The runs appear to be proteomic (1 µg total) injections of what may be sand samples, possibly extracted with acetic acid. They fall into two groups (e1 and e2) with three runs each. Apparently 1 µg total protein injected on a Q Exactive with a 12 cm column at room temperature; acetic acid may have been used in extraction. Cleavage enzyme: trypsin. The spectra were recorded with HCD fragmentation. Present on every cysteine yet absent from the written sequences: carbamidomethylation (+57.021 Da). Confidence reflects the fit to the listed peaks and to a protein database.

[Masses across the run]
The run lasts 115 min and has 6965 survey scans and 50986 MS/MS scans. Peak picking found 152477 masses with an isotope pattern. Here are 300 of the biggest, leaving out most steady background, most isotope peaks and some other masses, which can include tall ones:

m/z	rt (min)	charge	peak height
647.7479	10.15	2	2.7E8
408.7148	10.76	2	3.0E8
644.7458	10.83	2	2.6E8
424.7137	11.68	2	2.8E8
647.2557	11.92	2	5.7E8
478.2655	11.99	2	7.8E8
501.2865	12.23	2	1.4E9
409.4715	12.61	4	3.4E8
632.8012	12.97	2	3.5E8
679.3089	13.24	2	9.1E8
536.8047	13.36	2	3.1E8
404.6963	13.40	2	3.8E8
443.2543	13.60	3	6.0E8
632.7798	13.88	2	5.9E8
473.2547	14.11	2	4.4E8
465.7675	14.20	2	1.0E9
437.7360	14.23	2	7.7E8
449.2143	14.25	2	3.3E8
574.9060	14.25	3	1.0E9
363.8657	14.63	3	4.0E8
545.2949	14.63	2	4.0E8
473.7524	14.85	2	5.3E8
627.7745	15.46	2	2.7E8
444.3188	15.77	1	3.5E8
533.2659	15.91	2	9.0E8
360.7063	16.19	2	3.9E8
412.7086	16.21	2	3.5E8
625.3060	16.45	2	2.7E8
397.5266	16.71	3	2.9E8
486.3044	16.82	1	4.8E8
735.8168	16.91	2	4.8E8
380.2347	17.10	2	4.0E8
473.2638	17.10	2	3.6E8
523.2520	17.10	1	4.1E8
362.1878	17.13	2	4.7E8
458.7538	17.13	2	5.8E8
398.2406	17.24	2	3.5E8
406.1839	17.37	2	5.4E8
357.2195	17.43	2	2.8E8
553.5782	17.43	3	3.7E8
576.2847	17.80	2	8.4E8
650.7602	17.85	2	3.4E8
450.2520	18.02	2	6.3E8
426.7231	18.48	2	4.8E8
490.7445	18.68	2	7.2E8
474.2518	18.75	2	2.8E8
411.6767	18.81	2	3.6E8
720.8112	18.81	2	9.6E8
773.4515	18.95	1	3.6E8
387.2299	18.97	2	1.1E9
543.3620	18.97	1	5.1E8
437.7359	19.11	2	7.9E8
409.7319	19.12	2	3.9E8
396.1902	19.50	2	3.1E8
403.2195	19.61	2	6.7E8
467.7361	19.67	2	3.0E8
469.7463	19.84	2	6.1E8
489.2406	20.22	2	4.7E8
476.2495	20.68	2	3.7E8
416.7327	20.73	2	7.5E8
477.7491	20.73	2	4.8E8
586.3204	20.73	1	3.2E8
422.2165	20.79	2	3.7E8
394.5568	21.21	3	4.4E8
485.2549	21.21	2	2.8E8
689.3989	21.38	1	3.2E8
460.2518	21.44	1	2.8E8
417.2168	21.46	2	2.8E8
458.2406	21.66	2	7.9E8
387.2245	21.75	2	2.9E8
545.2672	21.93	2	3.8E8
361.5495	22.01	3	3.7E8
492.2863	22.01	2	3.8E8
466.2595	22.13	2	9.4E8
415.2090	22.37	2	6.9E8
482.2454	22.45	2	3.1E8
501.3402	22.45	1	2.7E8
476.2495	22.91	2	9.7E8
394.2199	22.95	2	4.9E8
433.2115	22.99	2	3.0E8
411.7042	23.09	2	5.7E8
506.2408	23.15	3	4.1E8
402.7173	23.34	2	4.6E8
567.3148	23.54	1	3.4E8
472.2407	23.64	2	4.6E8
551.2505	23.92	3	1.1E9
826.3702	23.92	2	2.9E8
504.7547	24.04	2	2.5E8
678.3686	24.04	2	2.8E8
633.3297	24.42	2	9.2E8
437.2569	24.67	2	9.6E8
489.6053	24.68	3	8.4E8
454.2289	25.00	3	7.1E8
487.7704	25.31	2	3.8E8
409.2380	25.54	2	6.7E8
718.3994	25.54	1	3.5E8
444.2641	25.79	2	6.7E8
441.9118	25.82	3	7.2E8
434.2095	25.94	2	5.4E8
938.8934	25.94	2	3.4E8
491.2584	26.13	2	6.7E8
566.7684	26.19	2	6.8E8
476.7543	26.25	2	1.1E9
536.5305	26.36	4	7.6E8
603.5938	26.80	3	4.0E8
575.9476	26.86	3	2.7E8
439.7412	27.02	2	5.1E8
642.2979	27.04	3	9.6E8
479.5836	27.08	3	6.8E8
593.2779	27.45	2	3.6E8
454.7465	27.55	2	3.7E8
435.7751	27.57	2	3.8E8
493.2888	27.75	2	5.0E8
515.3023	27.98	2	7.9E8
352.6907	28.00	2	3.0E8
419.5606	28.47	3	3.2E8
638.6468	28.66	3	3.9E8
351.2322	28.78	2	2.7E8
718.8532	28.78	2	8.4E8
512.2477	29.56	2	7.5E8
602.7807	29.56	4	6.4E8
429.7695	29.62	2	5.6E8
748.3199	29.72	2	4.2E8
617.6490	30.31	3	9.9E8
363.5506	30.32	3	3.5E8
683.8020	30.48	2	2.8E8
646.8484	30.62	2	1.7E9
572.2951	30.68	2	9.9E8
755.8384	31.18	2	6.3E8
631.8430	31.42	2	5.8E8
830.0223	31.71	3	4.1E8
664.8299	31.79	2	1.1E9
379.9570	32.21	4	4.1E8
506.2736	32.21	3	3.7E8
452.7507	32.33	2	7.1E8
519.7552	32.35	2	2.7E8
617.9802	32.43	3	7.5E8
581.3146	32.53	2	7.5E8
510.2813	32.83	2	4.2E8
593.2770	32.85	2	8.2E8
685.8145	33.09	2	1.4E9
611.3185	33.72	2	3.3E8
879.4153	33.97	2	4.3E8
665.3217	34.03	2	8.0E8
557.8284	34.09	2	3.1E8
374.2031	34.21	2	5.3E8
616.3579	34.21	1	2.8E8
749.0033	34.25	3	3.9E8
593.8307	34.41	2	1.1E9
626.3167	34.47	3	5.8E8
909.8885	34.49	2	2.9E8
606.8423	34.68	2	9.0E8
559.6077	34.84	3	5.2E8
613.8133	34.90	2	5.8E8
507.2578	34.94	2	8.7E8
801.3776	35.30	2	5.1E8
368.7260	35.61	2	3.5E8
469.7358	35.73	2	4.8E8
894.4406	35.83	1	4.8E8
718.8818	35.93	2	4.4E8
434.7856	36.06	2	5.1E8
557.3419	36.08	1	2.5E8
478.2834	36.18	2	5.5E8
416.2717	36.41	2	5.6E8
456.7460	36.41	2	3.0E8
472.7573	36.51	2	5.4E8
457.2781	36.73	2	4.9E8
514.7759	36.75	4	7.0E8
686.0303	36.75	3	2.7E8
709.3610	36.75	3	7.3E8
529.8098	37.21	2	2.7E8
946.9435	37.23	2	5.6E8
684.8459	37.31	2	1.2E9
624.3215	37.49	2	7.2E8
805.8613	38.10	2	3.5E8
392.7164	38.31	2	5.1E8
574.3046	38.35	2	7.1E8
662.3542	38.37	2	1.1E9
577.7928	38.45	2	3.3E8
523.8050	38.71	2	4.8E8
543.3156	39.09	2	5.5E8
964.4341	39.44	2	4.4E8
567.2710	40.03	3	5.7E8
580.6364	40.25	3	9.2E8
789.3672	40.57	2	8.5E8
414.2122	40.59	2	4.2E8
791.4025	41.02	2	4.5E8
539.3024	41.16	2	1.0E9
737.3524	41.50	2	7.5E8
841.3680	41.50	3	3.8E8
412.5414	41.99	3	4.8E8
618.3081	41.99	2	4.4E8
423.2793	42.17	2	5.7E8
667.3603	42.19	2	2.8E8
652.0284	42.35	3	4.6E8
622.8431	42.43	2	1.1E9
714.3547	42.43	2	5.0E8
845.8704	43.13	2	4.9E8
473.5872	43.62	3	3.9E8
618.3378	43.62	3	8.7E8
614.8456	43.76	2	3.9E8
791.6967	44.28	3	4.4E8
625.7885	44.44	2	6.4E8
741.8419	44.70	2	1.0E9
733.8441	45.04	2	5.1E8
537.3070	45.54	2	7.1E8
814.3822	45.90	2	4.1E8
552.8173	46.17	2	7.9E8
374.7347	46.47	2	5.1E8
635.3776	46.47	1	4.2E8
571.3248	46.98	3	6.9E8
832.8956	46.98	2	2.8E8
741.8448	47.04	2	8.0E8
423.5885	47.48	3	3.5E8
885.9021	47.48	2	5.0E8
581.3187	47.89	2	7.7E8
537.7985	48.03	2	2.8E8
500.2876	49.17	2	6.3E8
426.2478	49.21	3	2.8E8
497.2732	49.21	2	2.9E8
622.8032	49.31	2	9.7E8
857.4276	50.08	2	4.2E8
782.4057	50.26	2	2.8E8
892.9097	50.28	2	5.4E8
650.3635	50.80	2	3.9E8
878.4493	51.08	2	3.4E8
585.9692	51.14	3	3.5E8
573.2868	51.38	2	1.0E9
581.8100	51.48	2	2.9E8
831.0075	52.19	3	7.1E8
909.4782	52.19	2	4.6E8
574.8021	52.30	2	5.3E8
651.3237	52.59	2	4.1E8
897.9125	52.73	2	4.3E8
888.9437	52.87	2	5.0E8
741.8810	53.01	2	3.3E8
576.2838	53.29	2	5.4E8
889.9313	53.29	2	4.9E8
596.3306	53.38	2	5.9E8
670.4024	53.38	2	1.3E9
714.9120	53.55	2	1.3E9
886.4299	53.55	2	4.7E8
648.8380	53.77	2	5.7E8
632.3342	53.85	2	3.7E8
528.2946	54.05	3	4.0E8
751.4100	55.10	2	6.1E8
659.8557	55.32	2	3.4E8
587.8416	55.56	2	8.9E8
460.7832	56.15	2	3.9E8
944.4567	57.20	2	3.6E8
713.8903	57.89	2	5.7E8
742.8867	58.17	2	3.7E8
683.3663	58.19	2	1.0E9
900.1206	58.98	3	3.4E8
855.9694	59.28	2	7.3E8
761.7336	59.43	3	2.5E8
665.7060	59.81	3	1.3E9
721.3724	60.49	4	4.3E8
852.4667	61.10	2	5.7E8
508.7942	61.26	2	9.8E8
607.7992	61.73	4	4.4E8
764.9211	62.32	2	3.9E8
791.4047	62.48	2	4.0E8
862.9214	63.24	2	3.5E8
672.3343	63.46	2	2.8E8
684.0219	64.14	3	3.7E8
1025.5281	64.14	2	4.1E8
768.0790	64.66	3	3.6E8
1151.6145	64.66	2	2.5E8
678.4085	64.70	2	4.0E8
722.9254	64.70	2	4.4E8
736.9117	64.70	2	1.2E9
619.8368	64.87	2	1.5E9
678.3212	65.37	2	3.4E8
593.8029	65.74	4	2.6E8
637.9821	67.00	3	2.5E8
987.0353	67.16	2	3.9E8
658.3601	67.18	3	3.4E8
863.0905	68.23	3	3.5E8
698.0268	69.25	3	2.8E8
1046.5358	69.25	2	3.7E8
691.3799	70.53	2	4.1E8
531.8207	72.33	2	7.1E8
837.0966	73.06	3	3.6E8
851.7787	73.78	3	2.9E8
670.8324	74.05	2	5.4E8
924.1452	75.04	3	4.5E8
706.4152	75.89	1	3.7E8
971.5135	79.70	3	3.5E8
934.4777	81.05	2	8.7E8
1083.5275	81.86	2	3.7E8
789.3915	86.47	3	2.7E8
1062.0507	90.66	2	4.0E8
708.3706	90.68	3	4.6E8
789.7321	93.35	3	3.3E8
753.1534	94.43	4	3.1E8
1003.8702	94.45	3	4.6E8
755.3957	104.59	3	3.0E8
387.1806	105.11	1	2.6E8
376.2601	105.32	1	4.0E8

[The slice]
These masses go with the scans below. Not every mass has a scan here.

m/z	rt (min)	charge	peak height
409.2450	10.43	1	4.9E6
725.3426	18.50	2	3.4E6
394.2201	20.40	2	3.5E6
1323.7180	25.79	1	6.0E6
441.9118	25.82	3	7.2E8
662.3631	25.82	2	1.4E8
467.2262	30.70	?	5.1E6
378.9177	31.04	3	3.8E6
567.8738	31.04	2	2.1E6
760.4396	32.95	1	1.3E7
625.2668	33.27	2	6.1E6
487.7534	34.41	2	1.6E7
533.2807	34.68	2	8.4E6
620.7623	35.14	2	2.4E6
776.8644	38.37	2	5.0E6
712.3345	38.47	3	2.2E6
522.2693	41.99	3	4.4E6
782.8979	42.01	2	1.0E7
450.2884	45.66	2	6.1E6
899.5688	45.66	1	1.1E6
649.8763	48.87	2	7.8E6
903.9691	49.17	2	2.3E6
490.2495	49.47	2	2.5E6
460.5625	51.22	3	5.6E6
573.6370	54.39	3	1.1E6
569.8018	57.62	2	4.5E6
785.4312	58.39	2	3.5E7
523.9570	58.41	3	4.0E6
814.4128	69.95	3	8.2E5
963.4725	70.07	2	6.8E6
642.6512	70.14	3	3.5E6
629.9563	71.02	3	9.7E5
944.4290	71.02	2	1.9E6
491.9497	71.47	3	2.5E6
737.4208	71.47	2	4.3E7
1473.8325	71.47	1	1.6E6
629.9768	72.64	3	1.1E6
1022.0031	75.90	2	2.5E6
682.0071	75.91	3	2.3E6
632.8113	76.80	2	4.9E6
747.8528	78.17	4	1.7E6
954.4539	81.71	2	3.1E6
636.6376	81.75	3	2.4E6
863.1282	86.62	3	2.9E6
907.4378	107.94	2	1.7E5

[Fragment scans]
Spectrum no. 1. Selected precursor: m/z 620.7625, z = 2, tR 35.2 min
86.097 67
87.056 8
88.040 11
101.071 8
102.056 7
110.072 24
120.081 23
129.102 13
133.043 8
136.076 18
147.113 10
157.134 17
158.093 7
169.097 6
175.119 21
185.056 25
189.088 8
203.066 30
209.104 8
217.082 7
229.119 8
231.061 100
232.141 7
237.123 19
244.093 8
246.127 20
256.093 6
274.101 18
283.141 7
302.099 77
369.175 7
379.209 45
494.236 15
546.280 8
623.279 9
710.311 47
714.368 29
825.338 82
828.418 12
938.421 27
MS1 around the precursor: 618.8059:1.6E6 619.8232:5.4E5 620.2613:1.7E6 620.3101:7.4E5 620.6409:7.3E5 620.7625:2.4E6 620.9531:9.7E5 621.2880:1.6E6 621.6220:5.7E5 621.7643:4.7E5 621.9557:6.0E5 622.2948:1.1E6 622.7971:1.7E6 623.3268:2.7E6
Peak identities: no ion series assigned
Peptide matches: no reliable match

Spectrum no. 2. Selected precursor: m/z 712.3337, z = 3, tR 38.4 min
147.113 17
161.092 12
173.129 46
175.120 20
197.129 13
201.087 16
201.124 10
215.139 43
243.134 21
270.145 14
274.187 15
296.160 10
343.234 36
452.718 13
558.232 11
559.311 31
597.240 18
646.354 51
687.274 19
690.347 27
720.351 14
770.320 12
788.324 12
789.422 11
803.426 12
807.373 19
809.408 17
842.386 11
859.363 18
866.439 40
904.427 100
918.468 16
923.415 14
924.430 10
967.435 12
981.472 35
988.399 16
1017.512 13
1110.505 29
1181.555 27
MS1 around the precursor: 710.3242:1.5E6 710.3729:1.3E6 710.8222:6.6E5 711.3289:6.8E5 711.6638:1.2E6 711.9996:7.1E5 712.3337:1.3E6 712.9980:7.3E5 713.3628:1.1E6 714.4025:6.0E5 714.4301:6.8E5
Peak identities:
m/z 147.113: y1
m/z 343.234: y3
m/z 559.311: y5
m/z 789.422: y7
m/z 918.468: y8
m/z 558.232: b5
m/z 687.274: b6
m/z 788.324: b7
m/z 859.363: b8
m/z 988.399: b9
m/z 770.320: b7-H2O
Peptide matches:
#1 HGTDFETAETQEMVSEPVK, probability 90%

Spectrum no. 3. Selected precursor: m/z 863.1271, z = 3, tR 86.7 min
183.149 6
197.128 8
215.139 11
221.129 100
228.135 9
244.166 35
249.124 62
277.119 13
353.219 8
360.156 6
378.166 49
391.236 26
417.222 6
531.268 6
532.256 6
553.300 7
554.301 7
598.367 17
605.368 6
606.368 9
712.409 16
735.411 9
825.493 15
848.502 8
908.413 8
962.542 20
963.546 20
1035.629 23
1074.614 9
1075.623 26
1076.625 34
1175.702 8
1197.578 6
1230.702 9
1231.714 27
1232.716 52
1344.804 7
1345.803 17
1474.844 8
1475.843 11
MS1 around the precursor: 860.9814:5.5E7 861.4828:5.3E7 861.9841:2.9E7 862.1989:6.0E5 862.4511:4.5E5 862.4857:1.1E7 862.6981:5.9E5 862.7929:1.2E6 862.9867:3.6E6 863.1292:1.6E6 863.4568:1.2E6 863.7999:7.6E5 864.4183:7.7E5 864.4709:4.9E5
Peak identities:
m/z 598.367: y5
m/z 712.409: y6
m/z 825.493: y7
m/z 1035.629: y9
Peptide matches:
#1 FGNSLLVQDVEAYDPILNPVLNR as its M+1 isotope, probability 60%

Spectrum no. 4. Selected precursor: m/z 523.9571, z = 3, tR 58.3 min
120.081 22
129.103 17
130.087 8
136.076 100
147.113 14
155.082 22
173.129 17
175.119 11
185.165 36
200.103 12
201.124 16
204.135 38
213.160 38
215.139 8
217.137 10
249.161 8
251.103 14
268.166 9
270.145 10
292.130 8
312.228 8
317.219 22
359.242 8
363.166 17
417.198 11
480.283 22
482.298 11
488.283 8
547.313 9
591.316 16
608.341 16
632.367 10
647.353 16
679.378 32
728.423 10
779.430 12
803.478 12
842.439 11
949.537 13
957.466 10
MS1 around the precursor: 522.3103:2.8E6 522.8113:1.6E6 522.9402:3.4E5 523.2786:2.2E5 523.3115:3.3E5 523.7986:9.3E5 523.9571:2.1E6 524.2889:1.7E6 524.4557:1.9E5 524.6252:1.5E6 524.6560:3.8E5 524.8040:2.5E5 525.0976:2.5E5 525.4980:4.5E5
Peak identities:
m/z 147.113: y1
m/z 204.135: y2
m/z 317.219: y3
m/z 480.283: y4
m/z 608.341: y5
m/z 679.378: y6
m/z 842.439: y7
m/z 957.466: y8
m/z 213.160: b2
m/z 312.228: b3
m/z 728.423: b7
m/z 129.103: y1-H2O
m/z 130.087: y1-NH3
m/z 591.316: y5-NH3
m/z 482.298: b5-H2O
m/z 185.165: a2
m/z 173.129: internal VT-CO
m/z 200.103: internal AQ
m/z 201.124: internal VT
m/z 292.130: internal QY
m/z 363.166: internal YAQ
m/z 417.198: internal TSLD
m/z 136.076: imm(Y)
Peptide matches:
#1 IVVTSLDYAQYIGK, probability 99%

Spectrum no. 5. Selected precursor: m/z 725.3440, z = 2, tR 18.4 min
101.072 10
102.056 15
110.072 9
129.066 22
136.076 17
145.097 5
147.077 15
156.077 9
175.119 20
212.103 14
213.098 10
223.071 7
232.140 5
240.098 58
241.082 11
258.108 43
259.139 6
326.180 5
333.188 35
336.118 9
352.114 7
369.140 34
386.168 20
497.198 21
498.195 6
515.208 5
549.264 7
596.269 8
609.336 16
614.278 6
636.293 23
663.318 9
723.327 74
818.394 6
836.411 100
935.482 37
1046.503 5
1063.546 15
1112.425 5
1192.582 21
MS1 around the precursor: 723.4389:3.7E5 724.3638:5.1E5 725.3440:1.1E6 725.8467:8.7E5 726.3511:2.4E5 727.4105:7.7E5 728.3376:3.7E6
Peak identities:
m/z 175.119: y1
m/z 232.140: y2
m/z 333.188: y3
m/z 549.264: y5
m/z 636.293: y6
m/z 723.327: y7
m/z 836.411: y8
m/z 935.482: y9
m/z 1063.546: y10
m/z 1192.582: y11
m/z 258.108: b2
m/z 515.208: b4
m/z 614.278: b5
m/z 818.394: y8-H2O
m/z 1046.503: y10-NH3
m/z 240.098: b2-H2O
m/z 241.082: b2-NH3
m/z 369.140: b3-H2O
m/z 497.198: b4-H2O
m/z 596.269: b5-H2O
m/z 102.056: a1
m/z 386.168: internal QEQ
m/z 101.072: imm(Q)
Peptide matches:
#1 EQEQVLSSTDTGR, probability 99%

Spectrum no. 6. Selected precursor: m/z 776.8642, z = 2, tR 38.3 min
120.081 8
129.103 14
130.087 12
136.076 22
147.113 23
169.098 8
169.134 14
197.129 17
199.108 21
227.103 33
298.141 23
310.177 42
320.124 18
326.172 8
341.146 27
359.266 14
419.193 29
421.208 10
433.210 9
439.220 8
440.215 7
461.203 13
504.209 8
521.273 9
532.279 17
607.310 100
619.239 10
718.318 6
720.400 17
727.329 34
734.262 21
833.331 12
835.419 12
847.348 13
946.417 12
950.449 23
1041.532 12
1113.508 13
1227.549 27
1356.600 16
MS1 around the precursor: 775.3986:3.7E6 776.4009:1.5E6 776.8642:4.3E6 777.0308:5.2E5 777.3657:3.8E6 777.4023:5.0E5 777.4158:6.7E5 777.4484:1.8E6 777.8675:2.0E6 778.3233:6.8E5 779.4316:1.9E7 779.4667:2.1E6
Peak identities:
m/z 147.113: y1
m/z 310.177: y2
m/z 439.220: y3
m/z 607.310: y5
m/z 720.400: y6
m/z 835.419: y7
m/z 950.449: y8
m/z 1113.508: y9
m/z 1227.549: y10
m/z 1356.600: y11
m/z 727.329: y12(2+)
m/z 197.129: b2
m/z 326.172: b3
m/z 440.215: b4
m/z 833.331: b7
m/z 946.417: b8
m/z 129.103: y1-H2O
m/z 130.087: y1-NH3
m/z 421.208: y3-H2O
m/z 169.134: a2
m/z 169.098: internal PA
m/z 199.108: internal PE-CO
m/z 227.103: internal PE
m/z 298.141: internal PAE
m/z 341.146: internal PEN
m/z 461.203: internal PAEY
m/z 504.209: internal PENY
m/z 619.239: internal PENYD
m/z 734.262: internal PENYDD
m/z 136.076: imm(Y)
Peptide matches:
#1 VPENYDDIPAEYK, probability 99%

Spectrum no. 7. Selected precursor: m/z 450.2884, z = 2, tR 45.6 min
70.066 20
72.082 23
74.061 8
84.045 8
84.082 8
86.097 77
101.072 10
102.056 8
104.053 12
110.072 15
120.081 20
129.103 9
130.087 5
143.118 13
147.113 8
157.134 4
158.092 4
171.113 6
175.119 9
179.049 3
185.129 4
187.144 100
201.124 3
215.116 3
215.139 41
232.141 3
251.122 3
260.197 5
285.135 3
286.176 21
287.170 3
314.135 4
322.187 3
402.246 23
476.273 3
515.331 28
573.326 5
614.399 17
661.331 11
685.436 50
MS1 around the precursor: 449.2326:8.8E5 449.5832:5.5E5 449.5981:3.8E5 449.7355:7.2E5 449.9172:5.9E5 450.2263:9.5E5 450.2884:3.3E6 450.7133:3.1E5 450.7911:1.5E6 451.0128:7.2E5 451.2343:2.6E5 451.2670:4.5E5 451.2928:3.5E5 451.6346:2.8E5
Peak identities:
m/z 175.119: y1
m/z 232.141: y2
m/z 402.246: y4
m/z 515.331: y5
m/z 614.399: y6
m/z 685.436: y7
m/z 215.139: b2
m/z 286.176: b3
m/z 158.092: y1-NH3
m/z 215.116: y2-NH3
m/z 74.061: a1
m/z 187.144: a2
m/z 143.118: internal AV-CO
m/z 157.134: internal LA-CO
m/z 171.113: internal AV
m/z 185.129: internal LA
m/z 72.082: imm(V)
m/z 86.097: imm(L/I)
Peptide matches:
#1 TLAVLGLGR, probability 99%

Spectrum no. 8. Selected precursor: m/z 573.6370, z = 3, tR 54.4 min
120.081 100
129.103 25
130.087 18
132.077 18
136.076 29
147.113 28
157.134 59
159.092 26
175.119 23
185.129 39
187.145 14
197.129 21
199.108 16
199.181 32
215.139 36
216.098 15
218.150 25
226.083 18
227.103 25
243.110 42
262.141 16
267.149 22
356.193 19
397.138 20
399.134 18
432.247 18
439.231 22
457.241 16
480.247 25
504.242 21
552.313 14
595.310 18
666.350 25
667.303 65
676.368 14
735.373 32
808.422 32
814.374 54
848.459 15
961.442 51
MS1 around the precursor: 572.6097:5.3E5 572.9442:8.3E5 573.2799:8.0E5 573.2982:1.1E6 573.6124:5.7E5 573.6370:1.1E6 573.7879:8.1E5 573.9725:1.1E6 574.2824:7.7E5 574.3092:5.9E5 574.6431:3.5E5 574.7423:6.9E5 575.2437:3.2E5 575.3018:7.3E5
Peak identities:
m/z 147.113: y1
m/z 218.150: y2
m/z 480.247: y4
m/z 808.422: y7
m/z 243.110: b2
m/z 356.193: b3
m/z 457.241: b4
m/z 129.103: y1-H2O
m/z 130.087: y1-NH3
m/z 676.368: y6-H2O
m/z 226.083: b2-NH3
m/z 439.231: b4-H2O
m/z 552.313: b5-H2O
m/z 120.081: imm(F)
Peptide matches:
#1 NQLTINPENTIFDAK as its M+1 isotope, probability 90%
Probably mixed in: ALFFYEAER (2+, m/z 573.29): y1 175.119, b2 185.129, y4 504.242, y5 667.303, y6 814.374, y7 961.442

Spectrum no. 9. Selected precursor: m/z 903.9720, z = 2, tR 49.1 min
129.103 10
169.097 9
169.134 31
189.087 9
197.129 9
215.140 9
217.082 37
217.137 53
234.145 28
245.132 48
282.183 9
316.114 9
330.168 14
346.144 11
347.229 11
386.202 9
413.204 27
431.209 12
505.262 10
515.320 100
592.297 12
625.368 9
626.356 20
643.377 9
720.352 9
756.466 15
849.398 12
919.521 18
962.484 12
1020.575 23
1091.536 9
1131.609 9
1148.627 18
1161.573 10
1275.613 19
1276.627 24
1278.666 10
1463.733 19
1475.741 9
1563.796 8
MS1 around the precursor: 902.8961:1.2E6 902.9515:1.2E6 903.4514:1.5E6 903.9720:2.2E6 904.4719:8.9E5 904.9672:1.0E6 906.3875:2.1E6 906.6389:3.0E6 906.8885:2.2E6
Peak identities:
m/z 234.145: y2
m/z 347.229: y3
m/z 515.320: y5
m/z 643.377: y6
m/z 756.466: y7
m/z 919.521: y8
m/z 1020.575: y9
m/z 1148.627: y10
m/z 1463.733: y13
m/z 245.132: b2
m/z 129.103: y1-H2O
m/z 625.368: y6-H2O
m/z 626.356: y6-NH3
m/z 1131.609: y10-NH3
m/z 217.137: a2
m/z 169.097: internal PA
m/z 282.183: internal PAI
m/z 316.114: internal DAE
m/z 346.144: internal MVD
Peptide matches:
#1 IMVDAEQTYLQPAISK, probability 99%
Probably mixed in: SEITVNAQLEQSTEQK (2+, m/z 902.95): b2 217.082, b3 330.168, y4 505.262, y5 592.297, y6 720.352, y7 849.398, y8 962.484, y10 1161.573, y11 1275.613, y13 1475.741

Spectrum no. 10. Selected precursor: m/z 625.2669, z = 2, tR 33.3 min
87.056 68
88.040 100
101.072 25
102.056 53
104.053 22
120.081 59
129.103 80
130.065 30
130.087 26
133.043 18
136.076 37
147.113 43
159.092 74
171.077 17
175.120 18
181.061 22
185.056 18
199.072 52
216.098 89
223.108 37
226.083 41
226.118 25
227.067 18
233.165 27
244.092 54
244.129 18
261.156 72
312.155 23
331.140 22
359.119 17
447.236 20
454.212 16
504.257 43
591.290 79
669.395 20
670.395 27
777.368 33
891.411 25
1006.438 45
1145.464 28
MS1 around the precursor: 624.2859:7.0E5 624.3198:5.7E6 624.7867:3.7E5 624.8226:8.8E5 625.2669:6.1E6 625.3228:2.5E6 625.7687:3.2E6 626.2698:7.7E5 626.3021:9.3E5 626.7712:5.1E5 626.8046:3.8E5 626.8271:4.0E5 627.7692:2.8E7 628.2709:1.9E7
Peak identities:
m/z 147.113: y1
m/z 261.156: y2
m/z 447.236: y3
m/z 504.257: y4
m/z 591.290: y5
m/z 777.368: y6
m/z 891.411: y7
m/z 1006.438: y8
m/z 244.092: b2
m/z 359.119: b3
m/z 129.103: y1-H2O
m/z 130.087: y1-NH3
m/z 244.129: y2-NH3
m/z 226.083: b2-H2O
m/z 227.067: b2-NH3
m/z 87.056: a1
m/z 216.098: a2
m/z 331.140: internal WSG
m/z 88.040: imm(D)
m/z 102.056: imm(E)
m/z 159.092: imm(W)
Peptide matches:
#1 NEDNWSGWNK, probability 99%

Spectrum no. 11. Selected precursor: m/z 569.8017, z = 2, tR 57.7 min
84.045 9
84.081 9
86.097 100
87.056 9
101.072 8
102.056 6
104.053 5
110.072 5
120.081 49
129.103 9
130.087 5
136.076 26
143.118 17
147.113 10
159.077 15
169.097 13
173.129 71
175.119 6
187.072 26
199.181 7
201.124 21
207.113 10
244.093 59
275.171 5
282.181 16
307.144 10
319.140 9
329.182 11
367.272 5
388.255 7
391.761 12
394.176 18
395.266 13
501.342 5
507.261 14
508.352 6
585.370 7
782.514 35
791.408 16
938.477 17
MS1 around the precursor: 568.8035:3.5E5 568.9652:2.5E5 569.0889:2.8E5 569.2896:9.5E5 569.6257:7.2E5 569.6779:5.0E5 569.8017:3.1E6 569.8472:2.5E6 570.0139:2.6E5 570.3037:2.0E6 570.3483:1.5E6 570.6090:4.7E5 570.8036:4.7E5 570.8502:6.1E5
Peak identities:
m/z 147.113: y1
m/z 307.144: y2
m/z 394.176: y3
m/z 507.261: y4
m/z 791.408: y7
m/z 938.477: y8
m/z 201.124: b2
m/z 129.103: y1-H2O
m/z 130.087: y1-NH3
m/z 173.129: a2
m/z 319.140: internal FGN
m/z 84.081: imm(K-NH3)
m/z 86.097: imm(L/I)
m/z 87.056: imm(N)
m/z 120.081: imm(F)
Peptide matches:
#1 SLFGNILSCK, probability 99%

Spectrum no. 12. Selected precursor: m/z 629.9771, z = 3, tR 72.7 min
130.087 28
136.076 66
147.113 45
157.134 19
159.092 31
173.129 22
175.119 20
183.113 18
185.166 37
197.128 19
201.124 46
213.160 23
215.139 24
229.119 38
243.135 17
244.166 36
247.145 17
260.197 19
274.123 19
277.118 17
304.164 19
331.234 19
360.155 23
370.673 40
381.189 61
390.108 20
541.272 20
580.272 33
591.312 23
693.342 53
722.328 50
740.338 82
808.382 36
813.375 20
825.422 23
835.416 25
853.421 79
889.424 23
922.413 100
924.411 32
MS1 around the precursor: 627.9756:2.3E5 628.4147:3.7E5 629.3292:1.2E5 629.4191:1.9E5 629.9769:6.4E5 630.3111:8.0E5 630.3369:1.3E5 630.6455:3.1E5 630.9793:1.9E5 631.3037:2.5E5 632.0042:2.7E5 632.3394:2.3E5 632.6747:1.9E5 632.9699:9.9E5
Peak identities:
m/z 147.113: y1
m/z 260.197: y2
m/z 331.234: y3
m/z 693.342: y6
m/z 922.413: y8
m/z 381.189: b4
m/z 740.338: b7
m/z 370.673: b7(2+)
m/z 853.421: b8
m/z 130.087: y1-NH3
m/z 722.328: b7-H2O
m/z 835.416: b8-H2O
m/z 825.422: a8
m/z 201.124: internal DI-CO
m/z 229.119: internal DI
m/z 274.123: internal MAA
m/z 360.155: internal PFD
m/z 390.108: internal NDC
Peptide matches:
#1 VGHSPFDILNDCMAALK, probability 99%

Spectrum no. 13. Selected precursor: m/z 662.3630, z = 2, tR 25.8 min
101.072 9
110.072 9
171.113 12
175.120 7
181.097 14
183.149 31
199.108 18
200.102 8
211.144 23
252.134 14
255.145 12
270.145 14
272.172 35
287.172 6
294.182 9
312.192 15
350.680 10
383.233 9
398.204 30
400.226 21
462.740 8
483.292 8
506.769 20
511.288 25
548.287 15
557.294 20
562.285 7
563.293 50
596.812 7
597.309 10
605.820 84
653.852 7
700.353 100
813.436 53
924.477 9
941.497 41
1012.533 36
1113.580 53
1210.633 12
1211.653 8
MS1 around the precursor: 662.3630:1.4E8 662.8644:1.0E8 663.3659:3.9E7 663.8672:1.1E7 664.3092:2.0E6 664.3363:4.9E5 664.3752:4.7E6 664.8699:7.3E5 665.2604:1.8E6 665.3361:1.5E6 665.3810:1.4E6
Peak identities:
m/z 175.120: y1
m/z 272.172: y2
m/z 400.226: y3
m/z 563.293: y4
m/z 700.353: y5
m/z 350.680: y5(2+)
m/z 813.436: y6
m/z 941.497: y7
m/z 1012.533: y8
m/z 506.769: y8(2+)
m/z 1113.580: y9
m/z 557.294: y9(2+)
m/z 1210.633: y10
m/z 605.820: y10(2+)
m/z 211.144: b2
m/z 312.192: b3
m/z 383.233: b4
m/z 511.288: b5
m/z 255.145: y2-NH3
m/z 462.740: y7-NH3(2+)
m/z 548.287: y9-H2O(2+)
m/z 596.812: y10-H2O(2+)
m/z 597.309: y10-NH3(2+)
m/z 294.182: b3-H2O
m/z 183.149: a2
m/z 483.292: a5
m/z 653.852: precursor-NH3(2+)
m/z 171.113: internal PT-CO
m/z 181.097: internal PT-H2O
m/z 199.108: internal PT
m/z 200.102: internal AQ
m/z 252.134: internal PTA-H2O
m/z 270.145: internal PTA
m/z 398.204: internal PTAQ
m/z 101.072: imm(Q)
m/z 110.072: imm(H)
Peptide matches:
#1 LPTAQIHYQPR, probability 99%

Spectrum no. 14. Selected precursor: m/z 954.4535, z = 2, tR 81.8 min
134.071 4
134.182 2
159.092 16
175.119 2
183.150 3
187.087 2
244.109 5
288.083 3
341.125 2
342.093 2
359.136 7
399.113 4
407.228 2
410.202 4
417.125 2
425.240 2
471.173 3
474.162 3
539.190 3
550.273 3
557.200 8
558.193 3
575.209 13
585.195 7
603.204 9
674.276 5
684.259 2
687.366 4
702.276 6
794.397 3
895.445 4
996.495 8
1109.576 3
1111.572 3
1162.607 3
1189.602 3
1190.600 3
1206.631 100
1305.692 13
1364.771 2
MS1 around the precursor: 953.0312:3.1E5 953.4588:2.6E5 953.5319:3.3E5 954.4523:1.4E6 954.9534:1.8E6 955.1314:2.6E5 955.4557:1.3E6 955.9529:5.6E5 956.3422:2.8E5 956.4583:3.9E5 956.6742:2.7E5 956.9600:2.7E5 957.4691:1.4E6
Peak identities:
m/z 175.119: y1
m/z 550.273: y4
m/z 794.397: y6
m/z 895.445: y7
m/z 996.495: y8
m/z 1109.576: y9
m/z 1206.631: y10
m/z 1305.692: y11
m/z 417.125: b4
m/z 603.204: b5
m/z 702.276: b6
m/z 1189.602: y10-NH3
m/z 342.093: b3-H2O
m/z 399.113: b4-H2O
m/z 585.195: b5-H2O
m/z 684.259: b6-H2O
m/z 575.209: a5
m/z 674.276: a6
m/z 244.109: internal GW
m/z 288.083: internal DDG
m/z 359.136: internal DGW
m/z 474.162: internal DDGW
m/z 159.092: imm(W)
m/z 1190.600: y10-NH3 M+1
Peptide matches:
#1 EDDGWVPITTMLNFNR, probability 99%

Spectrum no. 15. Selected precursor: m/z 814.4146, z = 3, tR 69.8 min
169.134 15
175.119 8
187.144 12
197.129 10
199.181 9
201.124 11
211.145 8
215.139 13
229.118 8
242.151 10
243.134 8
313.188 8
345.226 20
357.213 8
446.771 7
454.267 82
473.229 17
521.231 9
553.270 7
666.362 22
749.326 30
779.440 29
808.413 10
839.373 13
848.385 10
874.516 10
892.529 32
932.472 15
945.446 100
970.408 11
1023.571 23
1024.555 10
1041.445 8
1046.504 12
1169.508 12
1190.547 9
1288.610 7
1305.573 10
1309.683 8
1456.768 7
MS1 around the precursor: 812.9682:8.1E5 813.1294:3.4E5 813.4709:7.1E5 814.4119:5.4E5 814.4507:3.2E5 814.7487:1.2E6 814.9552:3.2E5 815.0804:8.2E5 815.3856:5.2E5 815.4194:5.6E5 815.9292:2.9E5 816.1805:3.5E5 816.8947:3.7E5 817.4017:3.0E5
Peak identities:
m/z 175.119: y1
m/z 345.226: y3
m/z 749.326: y6
m/z 848.385: y7
m/z 945.446: y8
m/z 473.229: y8(2+)
m/z 1046.504: y9
m/z 1190.547: y11
m/z 1305.573: y12
m/z 201.124: b2
m/z 553.270: b5
m/z 666.362: b6
m/z 779.440: b7
m/z 892.529: b8
m/z 446.771: b8(2+)
m/z 1023.571: b9
m/z 874.516: b8-H2O
m/z 808.413: precursor-H2O(3+)
m/z 169.134: internal PV-CO
m/z 197.129: internal PV
m/z 229.118: internal LD
Peptide matches:
#1 SLHTNLLLMLDGSTPVCEDIGR, probability 99%

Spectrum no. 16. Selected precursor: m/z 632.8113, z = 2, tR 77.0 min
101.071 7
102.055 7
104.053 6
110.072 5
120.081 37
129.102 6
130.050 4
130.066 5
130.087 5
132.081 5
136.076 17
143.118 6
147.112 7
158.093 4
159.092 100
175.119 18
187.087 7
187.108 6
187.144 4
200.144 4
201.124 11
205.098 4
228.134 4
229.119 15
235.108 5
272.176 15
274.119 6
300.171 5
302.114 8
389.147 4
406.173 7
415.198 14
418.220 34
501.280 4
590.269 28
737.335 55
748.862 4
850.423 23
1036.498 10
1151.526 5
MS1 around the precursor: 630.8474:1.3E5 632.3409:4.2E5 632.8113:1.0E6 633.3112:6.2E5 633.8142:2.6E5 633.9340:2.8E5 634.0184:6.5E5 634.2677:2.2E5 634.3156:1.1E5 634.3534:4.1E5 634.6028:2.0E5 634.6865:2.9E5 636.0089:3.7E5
Peak identities:
m/z 175.119: y1
m/z 418.220: y3
m/z 590.269: y5
m/z 737.335: y6
m/z 850.423: y7
m/z 1036.498: y8
m/z 1151.526: y9
m/z 229.119: b2
m/z 415.198: b3
m/z 158.093: y1-NH3
m/z 201.124: a2
m/z 205.098: internal FG
m/z 272.176: internal WL-CO
m/z 274.119: internal DW-CO
m/z 300.171: internal WL
m/z 302.114: internal DW
m/z 120.081: imm(F)
m/z 159.092: imm(W)
Peptide matches:
#1 LDWLFGDGWR, probability 99%

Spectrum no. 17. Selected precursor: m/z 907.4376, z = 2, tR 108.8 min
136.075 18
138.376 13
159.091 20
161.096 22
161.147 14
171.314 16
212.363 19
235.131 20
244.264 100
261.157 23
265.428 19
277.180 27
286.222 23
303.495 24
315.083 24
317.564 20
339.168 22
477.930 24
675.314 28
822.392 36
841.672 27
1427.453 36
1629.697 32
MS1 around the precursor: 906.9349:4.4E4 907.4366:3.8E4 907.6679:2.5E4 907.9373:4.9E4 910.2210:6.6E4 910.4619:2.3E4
Peak identities:
m/z 261.157: y2
m/z 822.392: b7
Peptide matches:
#1 SCSIFLNCQRVTSNK, probability 40%

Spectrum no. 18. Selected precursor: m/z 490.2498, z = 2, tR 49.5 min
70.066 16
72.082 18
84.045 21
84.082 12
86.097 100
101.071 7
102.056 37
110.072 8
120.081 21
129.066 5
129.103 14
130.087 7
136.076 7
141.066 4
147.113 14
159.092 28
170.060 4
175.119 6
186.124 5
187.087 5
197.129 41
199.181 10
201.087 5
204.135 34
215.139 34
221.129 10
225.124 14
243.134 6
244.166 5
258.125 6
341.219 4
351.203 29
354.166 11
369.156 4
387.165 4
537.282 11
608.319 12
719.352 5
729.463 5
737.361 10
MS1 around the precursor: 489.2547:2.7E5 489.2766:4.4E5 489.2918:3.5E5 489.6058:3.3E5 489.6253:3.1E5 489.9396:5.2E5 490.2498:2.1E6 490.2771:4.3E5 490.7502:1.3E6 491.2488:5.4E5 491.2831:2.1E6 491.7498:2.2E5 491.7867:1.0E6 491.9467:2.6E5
Peak identities:
m/z 147.113: y1
m/z 204.135: y2
m/z 351.203: y3
m/z 537.282: y4
m/z 608.319: y5
m/z 737.361: y6
m/z 243.134: b2
m/z 129.103: y1-H2O
m/z 130.087: y1-NH3
m/z 186.124: y2-H2O
m/z 719.352: y6-H2O
m/z 225.124: b2-H2O
m/z 354.166: b3-H2O
m/z 102.056: a1
m/z 215.139: a2
m/z 201.087: internal EA
m/z 258.125: internal AW
m/z 369.156: internal EAW-H2O
m/z 387.165: internal EAW
m/z 84.045: imm(E-H2O)
m/z 84.082: imm(K-NH3)
m/z 86.097: imm(L/I)
m/z 120.081: imm(F)
m/z 159.092: imm(W)
Peptide matches:
#1 ELEAWFGK, probability 99%

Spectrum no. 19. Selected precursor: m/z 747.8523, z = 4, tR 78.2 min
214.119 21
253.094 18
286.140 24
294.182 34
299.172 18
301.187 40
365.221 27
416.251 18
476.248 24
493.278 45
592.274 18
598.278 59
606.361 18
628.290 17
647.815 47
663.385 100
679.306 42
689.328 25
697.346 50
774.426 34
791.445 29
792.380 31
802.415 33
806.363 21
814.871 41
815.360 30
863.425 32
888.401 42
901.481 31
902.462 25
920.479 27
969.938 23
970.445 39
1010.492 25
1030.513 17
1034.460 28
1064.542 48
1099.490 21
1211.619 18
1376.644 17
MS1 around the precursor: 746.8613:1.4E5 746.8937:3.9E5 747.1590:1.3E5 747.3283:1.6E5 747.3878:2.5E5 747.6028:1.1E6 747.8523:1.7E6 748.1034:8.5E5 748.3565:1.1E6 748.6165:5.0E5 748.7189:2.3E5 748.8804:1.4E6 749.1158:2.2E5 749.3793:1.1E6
Peak identities:
m/z 294.182: y2
m/z 365.221: y3
m/z 493.278: y4
m/z 606.361: y5
m/z 663.385: y6
m/z 791.445: y7
m/z 920.479: y8
m/z 214.119: b2
m/z 628.290: b5
m/z 1376.644: b11
m/z 814.871: b13(2+)
m/z 888.401: b14(2+)
m/z 969.938: b15(2+)
m/z 1034.460: b16(2+)
m/z 476.248: y4-NH3
m/z 774.426: y7-NH3
m/z 253.094: internal HD
m/z 299.172: internal QGI
m/z 970.445: b15(2+) M+1
Peptide matches:
#1 NVNYHSFCQLLHDFYEEQGIQAFK as its M+1 isotope, probability 99%

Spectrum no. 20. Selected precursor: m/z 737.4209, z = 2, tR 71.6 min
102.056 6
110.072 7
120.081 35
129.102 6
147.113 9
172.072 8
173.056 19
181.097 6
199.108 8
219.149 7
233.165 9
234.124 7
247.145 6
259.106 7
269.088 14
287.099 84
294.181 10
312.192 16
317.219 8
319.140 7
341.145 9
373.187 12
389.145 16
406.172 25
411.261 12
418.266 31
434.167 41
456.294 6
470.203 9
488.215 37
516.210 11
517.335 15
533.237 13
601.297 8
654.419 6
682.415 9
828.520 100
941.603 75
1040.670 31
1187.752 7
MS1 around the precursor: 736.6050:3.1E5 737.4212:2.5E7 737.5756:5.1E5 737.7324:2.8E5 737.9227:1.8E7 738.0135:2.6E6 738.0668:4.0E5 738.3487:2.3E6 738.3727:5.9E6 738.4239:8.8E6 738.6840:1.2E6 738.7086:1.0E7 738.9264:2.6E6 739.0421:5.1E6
Peak identities:
m/z 147.113: y1
m/z 317.219: y3
m/z 418.266: y4
m/z 517.335: y5
m/z 828.520: y8
m/z 941.603: y9
m/z 1040.670: y10
m/z 1187.752: y11
m/z 173.056: b2
m/z 287.099: b3
m/z 434.167: b4
m/z 533.237: b5
m/z 129.102: y1-H2O
m/z 269.088: b3-H2O
m/z 516.210: b5-NH3
m/z 259.106: a3
m/z 406.172: a4
m/z 172.072: internal GN
m/z 181.097: internal PT-H2O
m/z 199.108: internal PT
m/z 219.149: internal FV-CO
m/z 247.145: internal FV
m/z 294.181: internal LPT-H2O
m/z 312.192: internal LPT
m/z 319.140: internal GNF
m/z 411.261: internal VLPT
m/z 120.081: imm(F)
Peptide matches:
#1 DGNFVLPTIVTGLK, probability 99%

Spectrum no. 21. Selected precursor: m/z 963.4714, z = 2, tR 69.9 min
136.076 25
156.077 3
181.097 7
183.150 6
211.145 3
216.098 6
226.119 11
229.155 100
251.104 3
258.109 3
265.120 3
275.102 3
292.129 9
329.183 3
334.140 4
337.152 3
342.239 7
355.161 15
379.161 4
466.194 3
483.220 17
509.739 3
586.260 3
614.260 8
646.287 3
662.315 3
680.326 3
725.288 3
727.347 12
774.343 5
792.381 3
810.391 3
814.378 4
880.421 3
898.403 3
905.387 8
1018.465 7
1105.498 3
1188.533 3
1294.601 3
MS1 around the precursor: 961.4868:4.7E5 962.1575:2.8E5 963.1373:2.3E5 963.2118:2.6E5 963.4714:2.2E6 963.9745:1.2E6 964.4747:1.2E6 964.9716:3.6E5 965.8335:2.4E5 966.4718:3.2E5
Peak identities:
m/z 229.155: y2
m/z 342.239: y3
m/z 292.129: b2
m/z 646.287: b5
m/z 774.343: b6
m/z 905.387: b7
m/z 1018.465: b8
m/z 1105.498: b9
m/z 211.145: y2-H2O
m/z 275.102: b2-NH3
m/z 1188.533: b10-H2O
m/z 216.098: internal SQ
m/z 226.119: internal QP
m/z 251.104: internal YS
m/z 258.109: internal QE
m/z 265.120: internal TY
m/z 329.183: internal SQL
m/z 337.152: internal PQE-H2O
m/z 355.161: internal PQE
m/z 379.161: internal YSQ
m/z 483.220: internal QPQE
m/z 614.260: internal PQEQM
m/z 727.347: internal PQEQML
m/z 136.076: imm(Y)
Peptide matches:
#1 YQPQEQMLSTYSQLPL, probability 99%

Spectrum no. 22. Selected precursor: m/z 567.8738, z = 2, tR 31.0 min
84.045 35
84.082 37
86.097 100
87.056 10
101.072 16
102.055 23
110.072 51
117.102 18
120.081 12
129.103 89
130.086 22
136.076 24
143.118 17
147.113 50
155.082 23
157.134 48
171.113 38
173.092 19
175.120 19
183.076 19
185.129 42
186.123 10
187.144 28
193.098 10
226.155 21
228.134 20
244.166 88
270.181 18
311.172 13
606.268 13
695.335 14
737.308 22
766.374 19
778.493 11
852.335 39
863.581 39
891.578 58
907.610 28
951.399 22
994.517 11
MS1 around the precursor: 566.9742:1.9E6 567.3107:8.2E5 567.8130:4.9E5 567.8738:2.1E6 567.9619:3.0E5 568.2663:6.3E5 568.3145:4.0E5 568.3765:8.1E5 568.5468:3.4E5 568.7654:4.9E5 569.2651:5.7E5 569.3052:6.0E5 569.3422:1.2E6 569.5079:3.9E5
Peak identities:
m/z 147.113: y1
m/z 244.166: y2
m/z 907.610: y8
m/z 228.134: b2
m/z 778.493: b7
m/z 891.578: b8
m/z 129.103: y1-H2O
m/z 130.086: y1-NH3
m/z 226.155: y2-H2O
m/z 863.581: a8
m/z 84.045: imm(Q-NH3)
m/z 84.082: imm(K-NH3)
m/z 86.097: imm(L/I)
m/z 101.072: imm(Q)
Peptide matches:
#1 VQALRPLLPK, probability 90%

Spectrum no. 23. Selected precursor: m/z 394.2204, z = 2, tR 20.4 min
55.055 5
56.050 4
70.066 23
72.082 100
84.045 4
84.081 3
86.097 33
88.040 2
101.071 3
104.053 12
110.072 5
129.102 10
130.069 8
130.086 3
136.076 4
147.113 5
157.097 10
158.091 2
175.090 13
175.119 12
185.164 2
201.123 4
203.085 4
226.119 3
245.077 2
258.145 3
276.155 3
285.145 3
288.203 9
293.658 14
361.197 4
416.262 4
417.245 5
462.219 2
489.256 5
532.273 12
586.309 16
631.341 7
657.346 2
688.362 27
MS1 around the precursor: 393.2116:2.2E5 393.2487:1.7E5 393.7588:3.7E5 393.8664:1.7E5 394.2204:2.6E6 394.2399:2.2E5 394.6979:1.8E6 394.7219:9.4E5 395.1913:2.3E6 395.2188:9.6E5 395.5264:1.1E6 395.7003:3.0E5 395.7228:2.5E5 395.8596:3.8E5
Peak identities:
m/z 175.119: y1
m/z 288.203: y2
m/z 417.245: y3
m/z 532.273: y4
m/z 631.341: y5
m/z 688.362: y6
m/z 157.097: b2
m/z 158.091: y1-NH3
m/z 129.102: a2
m/z 245.077: internal DE
m/z 72.082: imm(V)
m/z 84.045: imm(E-H2O)
m/z 86.097: imm(L/I)
m/z 88.040: imm(D)
Peptide matches:
#1 VGVDEIR, probability 99%

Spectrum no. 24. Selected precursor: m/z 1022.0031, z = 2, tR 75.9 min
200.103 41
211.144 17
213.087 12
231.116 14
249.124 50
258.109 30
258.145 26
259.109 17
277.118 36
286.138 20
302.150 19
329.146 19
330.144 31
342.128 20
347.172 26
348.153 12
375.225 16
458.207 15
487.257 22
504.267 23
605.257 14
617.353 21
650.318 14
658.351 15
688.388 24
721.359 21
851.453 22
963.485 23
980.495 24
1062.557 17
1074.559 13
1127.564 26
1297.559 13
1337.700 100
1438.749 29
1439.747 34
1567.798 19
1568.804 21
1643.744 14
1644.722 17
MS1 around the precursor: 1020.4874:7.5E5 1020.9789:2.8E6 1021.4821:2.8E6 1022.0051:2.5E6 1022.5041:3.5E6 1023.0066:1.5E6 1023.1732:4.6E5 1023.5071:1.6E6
Peak identities:
m/z 375.225: y3
m/z 504.267: y4
m/z 617.353: y5
m/z 688.388: y6
m/z 851.453: y7
m/z 980.495: y8
m/z 1127.564: y9
m/z 1337.700: y11
m/z 1438.749: y12
m/z 1567.798: y13
m/z 277.118: b2
m/z 348.153: b3
m/z 605.257: b5
m/z 258.145: y2-H2O
m/z 259.109: b2-H2O
m/z 330.144: b3-H2O
m/z 458.207: b4-H2O
m/z 249.124: a2
m/z 200.103: internal AQ
m/z 211.144: internal PL
m/z 258.109: internal QE
m/z 329.146: internal AQE
m/z 347.172: internal FAQ
m/z 487.257: internal PLFE
m/z 650.318: internal PLFEY
m/z 721.359: internal PLFEYA
m/z 1439.747: y12 M+1
m/z 1568.804: y13 M+1
Peptide matches:
#1 EFAQETPLFEYALEVEK, probability 99%

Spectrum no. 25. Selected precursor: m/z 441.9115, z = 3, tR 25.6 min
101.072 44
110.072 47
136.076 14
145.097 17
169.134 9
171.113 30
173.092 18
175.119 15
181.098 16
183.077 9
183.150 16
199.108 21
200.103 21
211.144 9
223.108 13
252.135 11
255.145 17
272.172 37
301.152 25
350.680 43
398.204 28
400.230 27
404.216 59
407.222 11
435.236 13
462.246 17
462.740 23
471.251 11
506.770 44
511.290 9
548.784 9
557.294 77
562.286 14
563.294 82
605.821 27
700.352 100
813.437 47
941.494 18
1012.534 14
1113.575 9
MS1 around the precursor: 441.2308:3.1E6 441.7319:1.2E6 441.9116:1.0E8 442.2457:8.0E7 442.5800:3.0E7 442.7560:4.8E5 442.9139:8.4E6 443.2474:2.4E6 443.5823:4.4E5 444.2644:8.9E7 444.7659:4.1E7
The same neutral mass as scan 13, in a different charge state and at about the same time. Shared peaks include that scan's y5(2+), y6, y7, y8, y8(2+), y9, y9(2+) and y10(2+).
Peak identities:
m/z 175.119: y1
m/z 272.172: y2
m/z 400.230: y3
m/z 563.294: y4
m/z 700.352: y5
m/z 350.680: y5(2+)
m/z 813.437: y6
m/z 407.222: y6(2+)
m/z 941.494: y7
m/z 471.251: y7(2+)
m/z 1012.534: y8
m/z 506.770: y8(2+)
m/z 1113.575: y9
m/z 557.294: y9(2+)
m/z 605.821: y10(2+)
m/z 404.216: y10(3+)
m/z 211.144: b2
m/z 511.290: b5
m/z 255.145: y2-NH3
m/z 462.740: y7-NH3(2+)
m/z 548.784: y9-NH3(2+)
m/z 183.150: a2
m/z 145.097: internal TA-CO
m/z 171.113: internal PT-CO
m/z 173.092: internal TA
m/z 181.098: internal PT-H2O
m/z 199.108: internal PT
m/z 200.103: internal AQ
m/z 301.152: internal TAQ
m/z 398.204: internal PTAQ
m/z 101.072: imm(Q)
m/z 110.072: imm(H)
m/z 136.076: imm(Y)
Peptide matches:
#1 LPTAQIHYQPR, probability 99%

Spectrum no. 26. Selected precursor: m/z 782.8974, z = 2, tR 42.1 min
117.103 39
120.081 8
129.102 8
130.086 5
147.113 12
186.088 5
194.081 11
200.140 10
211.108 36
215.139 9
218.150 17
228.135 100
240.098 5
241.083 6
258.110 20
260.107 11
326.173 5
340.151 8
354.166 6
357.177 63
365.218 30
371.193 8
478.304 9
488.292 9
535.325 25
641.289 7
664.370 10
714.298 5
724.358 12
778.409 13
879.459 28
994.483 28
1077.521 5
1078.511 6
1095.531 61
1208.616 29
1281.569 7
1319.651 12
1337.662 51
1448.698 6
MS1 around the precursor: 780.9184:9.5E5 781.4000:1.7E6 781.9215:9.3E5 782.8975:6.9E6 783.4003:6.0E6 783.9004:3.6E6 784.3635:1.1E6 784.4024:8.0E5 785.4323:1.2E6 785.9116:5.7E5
Peak identities:
m/z 147.113: y1
m/z 218.150: y2
m/z 365.218: y3
m/z 478.304: y4
m/z 535.325: y5
m/z 664.370: y6
m/z 778.409: y7
m/z 879.459: y8
m/z 994.483: y9
m/z 1095.531: y10
m/z 1208.616: y11
m/z 1337.662: y12
m/z 228.135: b2
m/z 357.177: b3
m/z 129.102: y1-H2O
m/z 130.086: y1-NH3
m/z 1077.521: y10-H2O
m/z 1078.511: y10-NH3
m/z 1319.651: y12-H2O
m/z 1448.698: y13-NH3
m/z 724.358: y13-H2O(2+)
m/z 211.108: b2-NH3
m/z 340.151: b3-NH3
m/z 200.140: a2
m/z 215.139: internal LT
m/z 240.098: internal QE-H2O
m/z 258.110: internal QE
m/z 371.193: internal QEL
m/z 120.081: imm(F)
Peptide matches:
#1 VQELTDTNEGLFAK, probability 99%

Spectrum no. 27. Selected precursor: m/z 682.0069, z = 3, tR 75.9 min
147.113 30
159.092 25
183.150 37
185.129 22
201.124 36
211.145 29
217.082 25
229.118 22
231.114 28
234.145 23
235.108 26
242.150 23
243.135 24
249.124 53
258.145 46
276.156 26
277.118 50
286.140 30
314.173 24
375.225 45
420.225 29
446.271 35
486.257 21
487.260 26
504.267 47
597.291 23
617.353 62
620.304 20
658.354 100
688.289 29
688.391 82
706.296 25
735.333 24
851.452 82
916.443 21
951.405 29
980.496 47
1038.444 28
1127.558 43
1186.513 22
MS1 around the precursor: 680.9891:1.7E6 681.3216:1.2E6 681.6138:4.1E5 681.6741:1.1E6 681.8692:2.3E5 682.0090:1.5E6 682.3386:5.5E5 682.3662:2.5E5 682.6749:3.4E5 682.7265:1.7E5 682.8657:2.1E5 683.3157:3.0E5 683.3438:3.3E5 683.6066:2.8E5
Peak identities:
m/z 147.113: y1
m/z 276.156: y2
m/z 375.225: y3
m/z 504.267: y4
m/z 617.353: y5
m/z 688.391: y6
m/z 851.452: y7
m/z 980.496: y8
m/z 1127.558: y9
m/z 277.118: b2
m/z 916.443: b8
m/z 258.145: y2-H2O
m/z 486.257: y4-H2O
m/z 688.289: b6-H2O
m/z 249.124: a2
m/z 183.150: internal PL-CO
m/z 185.129: internal AL
m/z 201.124: internal EV-CO
m/z 211.145: internal PL
m/z 229.118: internal EV
m/z 235.108: internal YA
m/z 243.135: internal LE
m/z 314.173: internal ALE
m/z 487.260: internal PLFE
Peptide matches:
#1 EFAQETPLFEYALEVEK as its M+1 isotope, probability 99%

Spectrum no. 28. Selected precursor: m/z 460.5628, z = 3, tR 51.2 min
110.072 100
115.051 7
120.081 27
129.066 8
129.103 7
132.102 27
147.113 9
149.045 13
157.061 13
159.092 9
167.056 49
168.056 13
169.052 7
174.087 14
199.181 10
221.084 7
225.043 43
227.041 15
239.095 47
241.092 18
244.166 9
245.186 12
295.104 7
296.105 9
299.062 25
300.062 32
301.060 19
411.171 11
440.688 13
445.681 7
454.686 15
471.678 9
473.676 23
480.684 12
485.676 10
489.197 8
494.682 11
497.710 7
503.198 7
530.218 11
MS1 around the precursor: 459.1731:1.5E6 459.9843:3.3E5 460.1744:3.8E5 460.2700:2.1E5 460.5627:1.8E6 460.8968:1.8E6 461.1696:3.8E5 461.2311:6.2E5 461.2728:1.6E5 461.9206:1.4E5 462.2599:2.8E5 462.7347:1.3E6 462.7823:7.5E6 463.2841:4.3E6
Peak identities:
m/z 132.102: y1
m/z 245.186: y2
m/z 503.198: b9-NH3(2+)
m/z 174.087: a2
m/z 110.072: imm(H)
m/z 159.092: imm(W)
Peptide matches:
#1 NSSDHTWGHLLL, probability 60%

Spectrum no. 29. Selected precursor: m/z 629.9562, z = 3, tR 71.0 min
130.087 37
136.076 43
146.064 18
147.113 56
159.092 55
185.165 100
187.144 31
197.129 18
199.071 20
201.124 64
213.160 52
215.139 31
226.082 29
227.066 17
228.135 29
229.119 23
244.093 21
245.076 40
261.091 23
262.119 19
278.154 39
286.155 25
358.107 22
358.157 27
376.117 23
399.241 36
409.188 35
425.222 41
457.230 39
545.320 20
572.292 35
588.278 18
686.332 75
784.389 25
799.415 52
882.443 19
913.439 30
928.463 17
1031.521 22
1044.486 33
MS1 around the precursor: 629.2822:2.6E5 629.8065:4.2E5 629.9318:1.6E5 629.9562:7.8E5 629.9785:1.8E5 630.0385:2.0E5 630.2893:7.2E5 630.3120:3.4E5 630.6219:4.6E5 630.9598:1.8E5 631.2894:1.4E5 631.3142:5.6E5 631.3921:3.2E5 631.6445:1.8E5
Peak identities:
m/z 147.113: y1
m/z 278.154: y2
m/z 425.222: y3
m/z 572.292: y4
m/z 686.332: y5
m/z 799.415: y6
m/z 928.463: y7
m/z 213.160: b2
m/z 457.230: b4
m/z 130.087: y1-NH3
m/z 185.165: a2
m/z 226.082: internal EN-H2O
m/z 227.066: internal ED-H2O
m/z 228.135: internal LN
m/z 244.093: internal EN
m/z 245.076: internal ED
m/z 261.091: internal ME
m/z 262.119: internal NF
m/z 358.107: internal EDM-H2O
m/z 376.117: internal EDM
m/z 409.188: internal NFF
Peptide matches:
#1 VIEDMEENELNFFMK, probability 99%

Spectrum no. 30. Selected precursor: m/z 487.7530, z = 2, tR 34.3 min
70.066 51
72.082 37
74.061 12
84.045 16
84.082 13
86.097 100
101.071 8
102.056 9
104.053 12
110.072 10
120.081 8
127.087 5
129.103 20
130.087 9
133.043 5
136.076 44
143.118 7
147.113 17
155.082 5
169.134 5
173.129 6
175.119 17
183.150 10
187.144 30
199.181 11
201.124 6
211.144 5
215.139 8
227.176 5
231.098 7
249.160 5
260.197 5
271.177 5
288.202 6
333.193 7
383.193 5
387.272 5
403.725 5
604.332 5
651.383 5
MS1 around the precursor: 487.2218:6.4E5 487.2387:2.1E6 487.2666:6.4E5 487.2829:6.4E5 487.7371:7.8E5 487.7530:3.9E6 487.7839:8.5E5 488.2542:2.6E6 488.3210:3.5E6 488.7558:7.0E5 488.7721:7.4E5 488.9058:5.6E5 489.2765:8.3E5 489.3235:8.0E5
Peak identities:
m/z 147.113: y1
m/z 604.332: y6
m/z 129.103: y1-H2O
m/z 130.087: y1-NH3
m/z 133.043: a1
m/z 183.150: internal PI-CO
m/z 211.144: internal PI
m/z 70.066: imm(P)
m/z 72.082: imm(V)
m/z 74.061: imm(T)
m/z 84.045: imm(E-H2O)
m/z 84.082: imm(K-NH3)
m/z 86.097: imm(L/I)
m/z 102.056: imm(E)
Peptide matches:
#1 CPIAEVGTK, probability 35%

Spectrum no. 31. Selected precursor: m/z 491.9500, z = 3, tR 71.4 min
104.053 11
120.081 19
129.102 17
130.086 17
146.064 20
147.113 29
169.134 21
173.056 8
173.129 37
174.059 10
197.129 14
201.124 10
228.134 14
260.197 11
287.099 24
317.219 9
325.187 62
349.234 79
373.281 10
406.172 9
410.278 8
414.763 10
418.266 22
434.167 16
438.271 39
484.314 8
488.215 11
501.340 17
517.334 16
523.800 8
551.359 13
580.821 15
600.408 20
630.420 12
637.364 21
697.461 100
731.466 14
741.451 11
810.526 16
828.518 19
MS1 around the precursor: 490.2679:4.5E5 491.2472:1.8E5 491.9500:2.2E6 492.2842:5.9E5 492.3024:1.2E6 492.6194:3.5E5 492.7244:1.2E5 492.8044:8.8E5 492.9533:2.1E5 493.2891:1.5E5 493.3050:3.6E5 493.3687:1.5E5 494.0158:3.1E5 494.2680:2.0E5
The same neutral mass as scan 20, in a different charge state and at about the same time. Shared peaks include that scan's b2, b3, b4, y1, y3, y4, y5 and y8.
Peak identities:
m/z 147.113: y1
m/z 260.197: y2
m/z 317.219: y3
m/z 418.266: y4
m/z 517.334: y5
m/z 630.420: y6
m/z 731.466: y7
m/z 828.518: y8
m/z 414.763: y8(2+)
m/z 173.056: b2
m/z 287.099: b3
m/z 434.167: b4
m/z 129.102: y1-H2O
m/z 130.086: y1-NH3
m/z 201.124: y4-NH3(2+)
m/z 406.172: a4
m/z 120.081: imm(F)
Peptide matches:
#1 DGNFVLPTIVTGLK, probability 99%

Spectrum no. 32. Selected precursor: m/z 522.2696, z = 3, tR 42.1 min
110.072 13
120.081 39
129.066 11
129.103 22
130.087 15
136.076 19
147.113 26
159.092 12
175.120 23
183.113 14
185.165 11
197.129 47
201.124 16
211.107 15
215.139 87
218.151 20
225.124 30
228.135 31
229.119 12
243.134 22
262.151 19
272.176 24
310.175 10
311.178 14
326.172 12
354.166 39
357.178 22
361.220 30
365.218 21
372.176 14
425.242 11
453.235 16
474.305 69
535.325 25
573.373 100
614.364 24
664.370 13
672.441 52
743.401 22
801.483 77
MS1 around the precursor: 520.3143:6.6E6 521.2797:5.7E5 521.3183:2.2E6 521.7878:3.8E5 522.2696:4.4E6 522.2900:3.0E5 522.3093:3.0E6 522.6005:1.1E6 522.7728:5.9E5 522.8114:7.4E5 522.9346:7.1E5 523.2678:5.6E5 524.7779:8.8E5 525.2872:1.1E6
Same neutral mass as scan 26, at another charge and at about the same time. Recurring here: that scan's b2, b3, y1, y2, y3, y5 and y6.
Peak identities:
m/z 147.113: y1
m/z 218.151: y2
m/z 365.218: y3
m/z 183.113: y3(2+)
m/z 535.325: y5
m/z 664.370: y6
m/z 228.135: b2
m/z 357.178: b3
m/z 129.103: y1-H2O
m/z 130.087: y1-NH3
m/z 201.124: y2-NH3
m/z 211.107: b2-NH3
m/z 453.235: b4-NH3
m/z 120.081: imm(F)
Peptide matches:
#1 VQELTDTNEGLFAK, probability 99%

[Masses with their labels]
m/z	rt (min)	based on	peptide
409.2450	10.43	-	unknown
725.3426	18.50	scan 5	EQEQVLSSTDTGR
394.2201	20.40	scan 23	VGVDEIR
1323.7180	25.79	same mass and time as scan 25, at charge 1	LPTAQIHYQPR
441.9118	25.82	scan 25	LPTAQIHYQPR
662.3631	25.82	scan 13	LPTAQIHYQPR
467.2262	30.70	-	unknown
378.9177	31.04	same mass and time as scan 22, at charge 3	VQALRPLLPK
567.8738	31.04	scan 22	VQALRPLLPK
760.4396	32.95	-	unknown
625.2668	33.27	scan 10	NEDNWSGWNK
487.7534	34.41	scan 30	CPIAEVGTK (only a guess)
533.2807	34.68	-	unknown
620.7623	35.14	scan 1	unknown
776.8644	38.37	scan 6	VPENYDDIPAEYK
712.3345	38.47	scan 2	HGTDFETAETQEMVSEPVK
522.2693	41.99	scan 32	VQELTDTNEGLFAK
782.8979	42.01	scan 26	VQELTDTNEGLFAK
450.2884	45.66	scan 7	TLAVLGLGR
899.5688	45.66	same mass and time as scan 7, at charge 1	TLAVLGLGR
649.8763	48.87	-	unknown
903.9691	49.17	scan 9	IMVDAEQTYLQPAISK
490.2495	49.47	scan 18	ELEAWFGK
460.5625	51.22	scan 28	NSSDHTWGHLLL (uncertain)
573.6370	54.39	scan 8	NQLTINPENTIFDAK as its M+1 isotope
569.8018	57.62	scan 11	SLFGNILSCK
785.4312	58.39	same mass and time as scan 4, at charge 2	IVVTSLDYAQYIGK
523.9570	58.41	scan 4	IVVTSLDYAQYIGK
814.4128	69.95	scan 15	SLHTNLLLMLDGSTPVCEDIGR
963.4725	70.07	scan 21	YQPQEQMLSTYSQLPL
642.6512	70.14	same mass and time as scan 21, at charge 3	YQPQEQMLSTYSQLPL
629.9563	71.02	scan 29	VIEDMEENELNFFMK
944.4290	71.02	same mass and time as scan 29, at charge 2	VIEDMEENELNFFMK
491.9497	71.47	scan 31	DGNFVLPTIVTGLK
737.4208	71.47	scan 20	DGNFVLPTIVTGLK
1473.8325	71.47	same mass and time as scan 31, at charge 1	DGNFVLPTIVTGLK
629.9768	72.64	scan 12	VGHSPFDILNDCMAALK
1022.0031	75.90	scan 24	EFAQETPLFEYALEVEK
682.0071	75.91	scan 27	EFAQETPLFEYALEVEK as its M+1 isotope
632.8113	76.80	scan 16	LDWLFGDGWR
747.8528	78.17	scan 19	NVNYHSFCQLLHDFYEEQGIQAFK as its M+1 isotope
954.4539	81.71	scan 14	EDDGWVPITTMLNFNR
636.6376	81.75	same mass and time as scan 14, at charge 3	EDDGWVPITTMLNFNR
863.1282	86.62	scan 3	FGNSLLVQDVEAYDPILNPVLNR as its M+1 isotope (uncertain)
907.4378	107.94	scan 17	SCSIFLNCQRVTSNK (only a guess)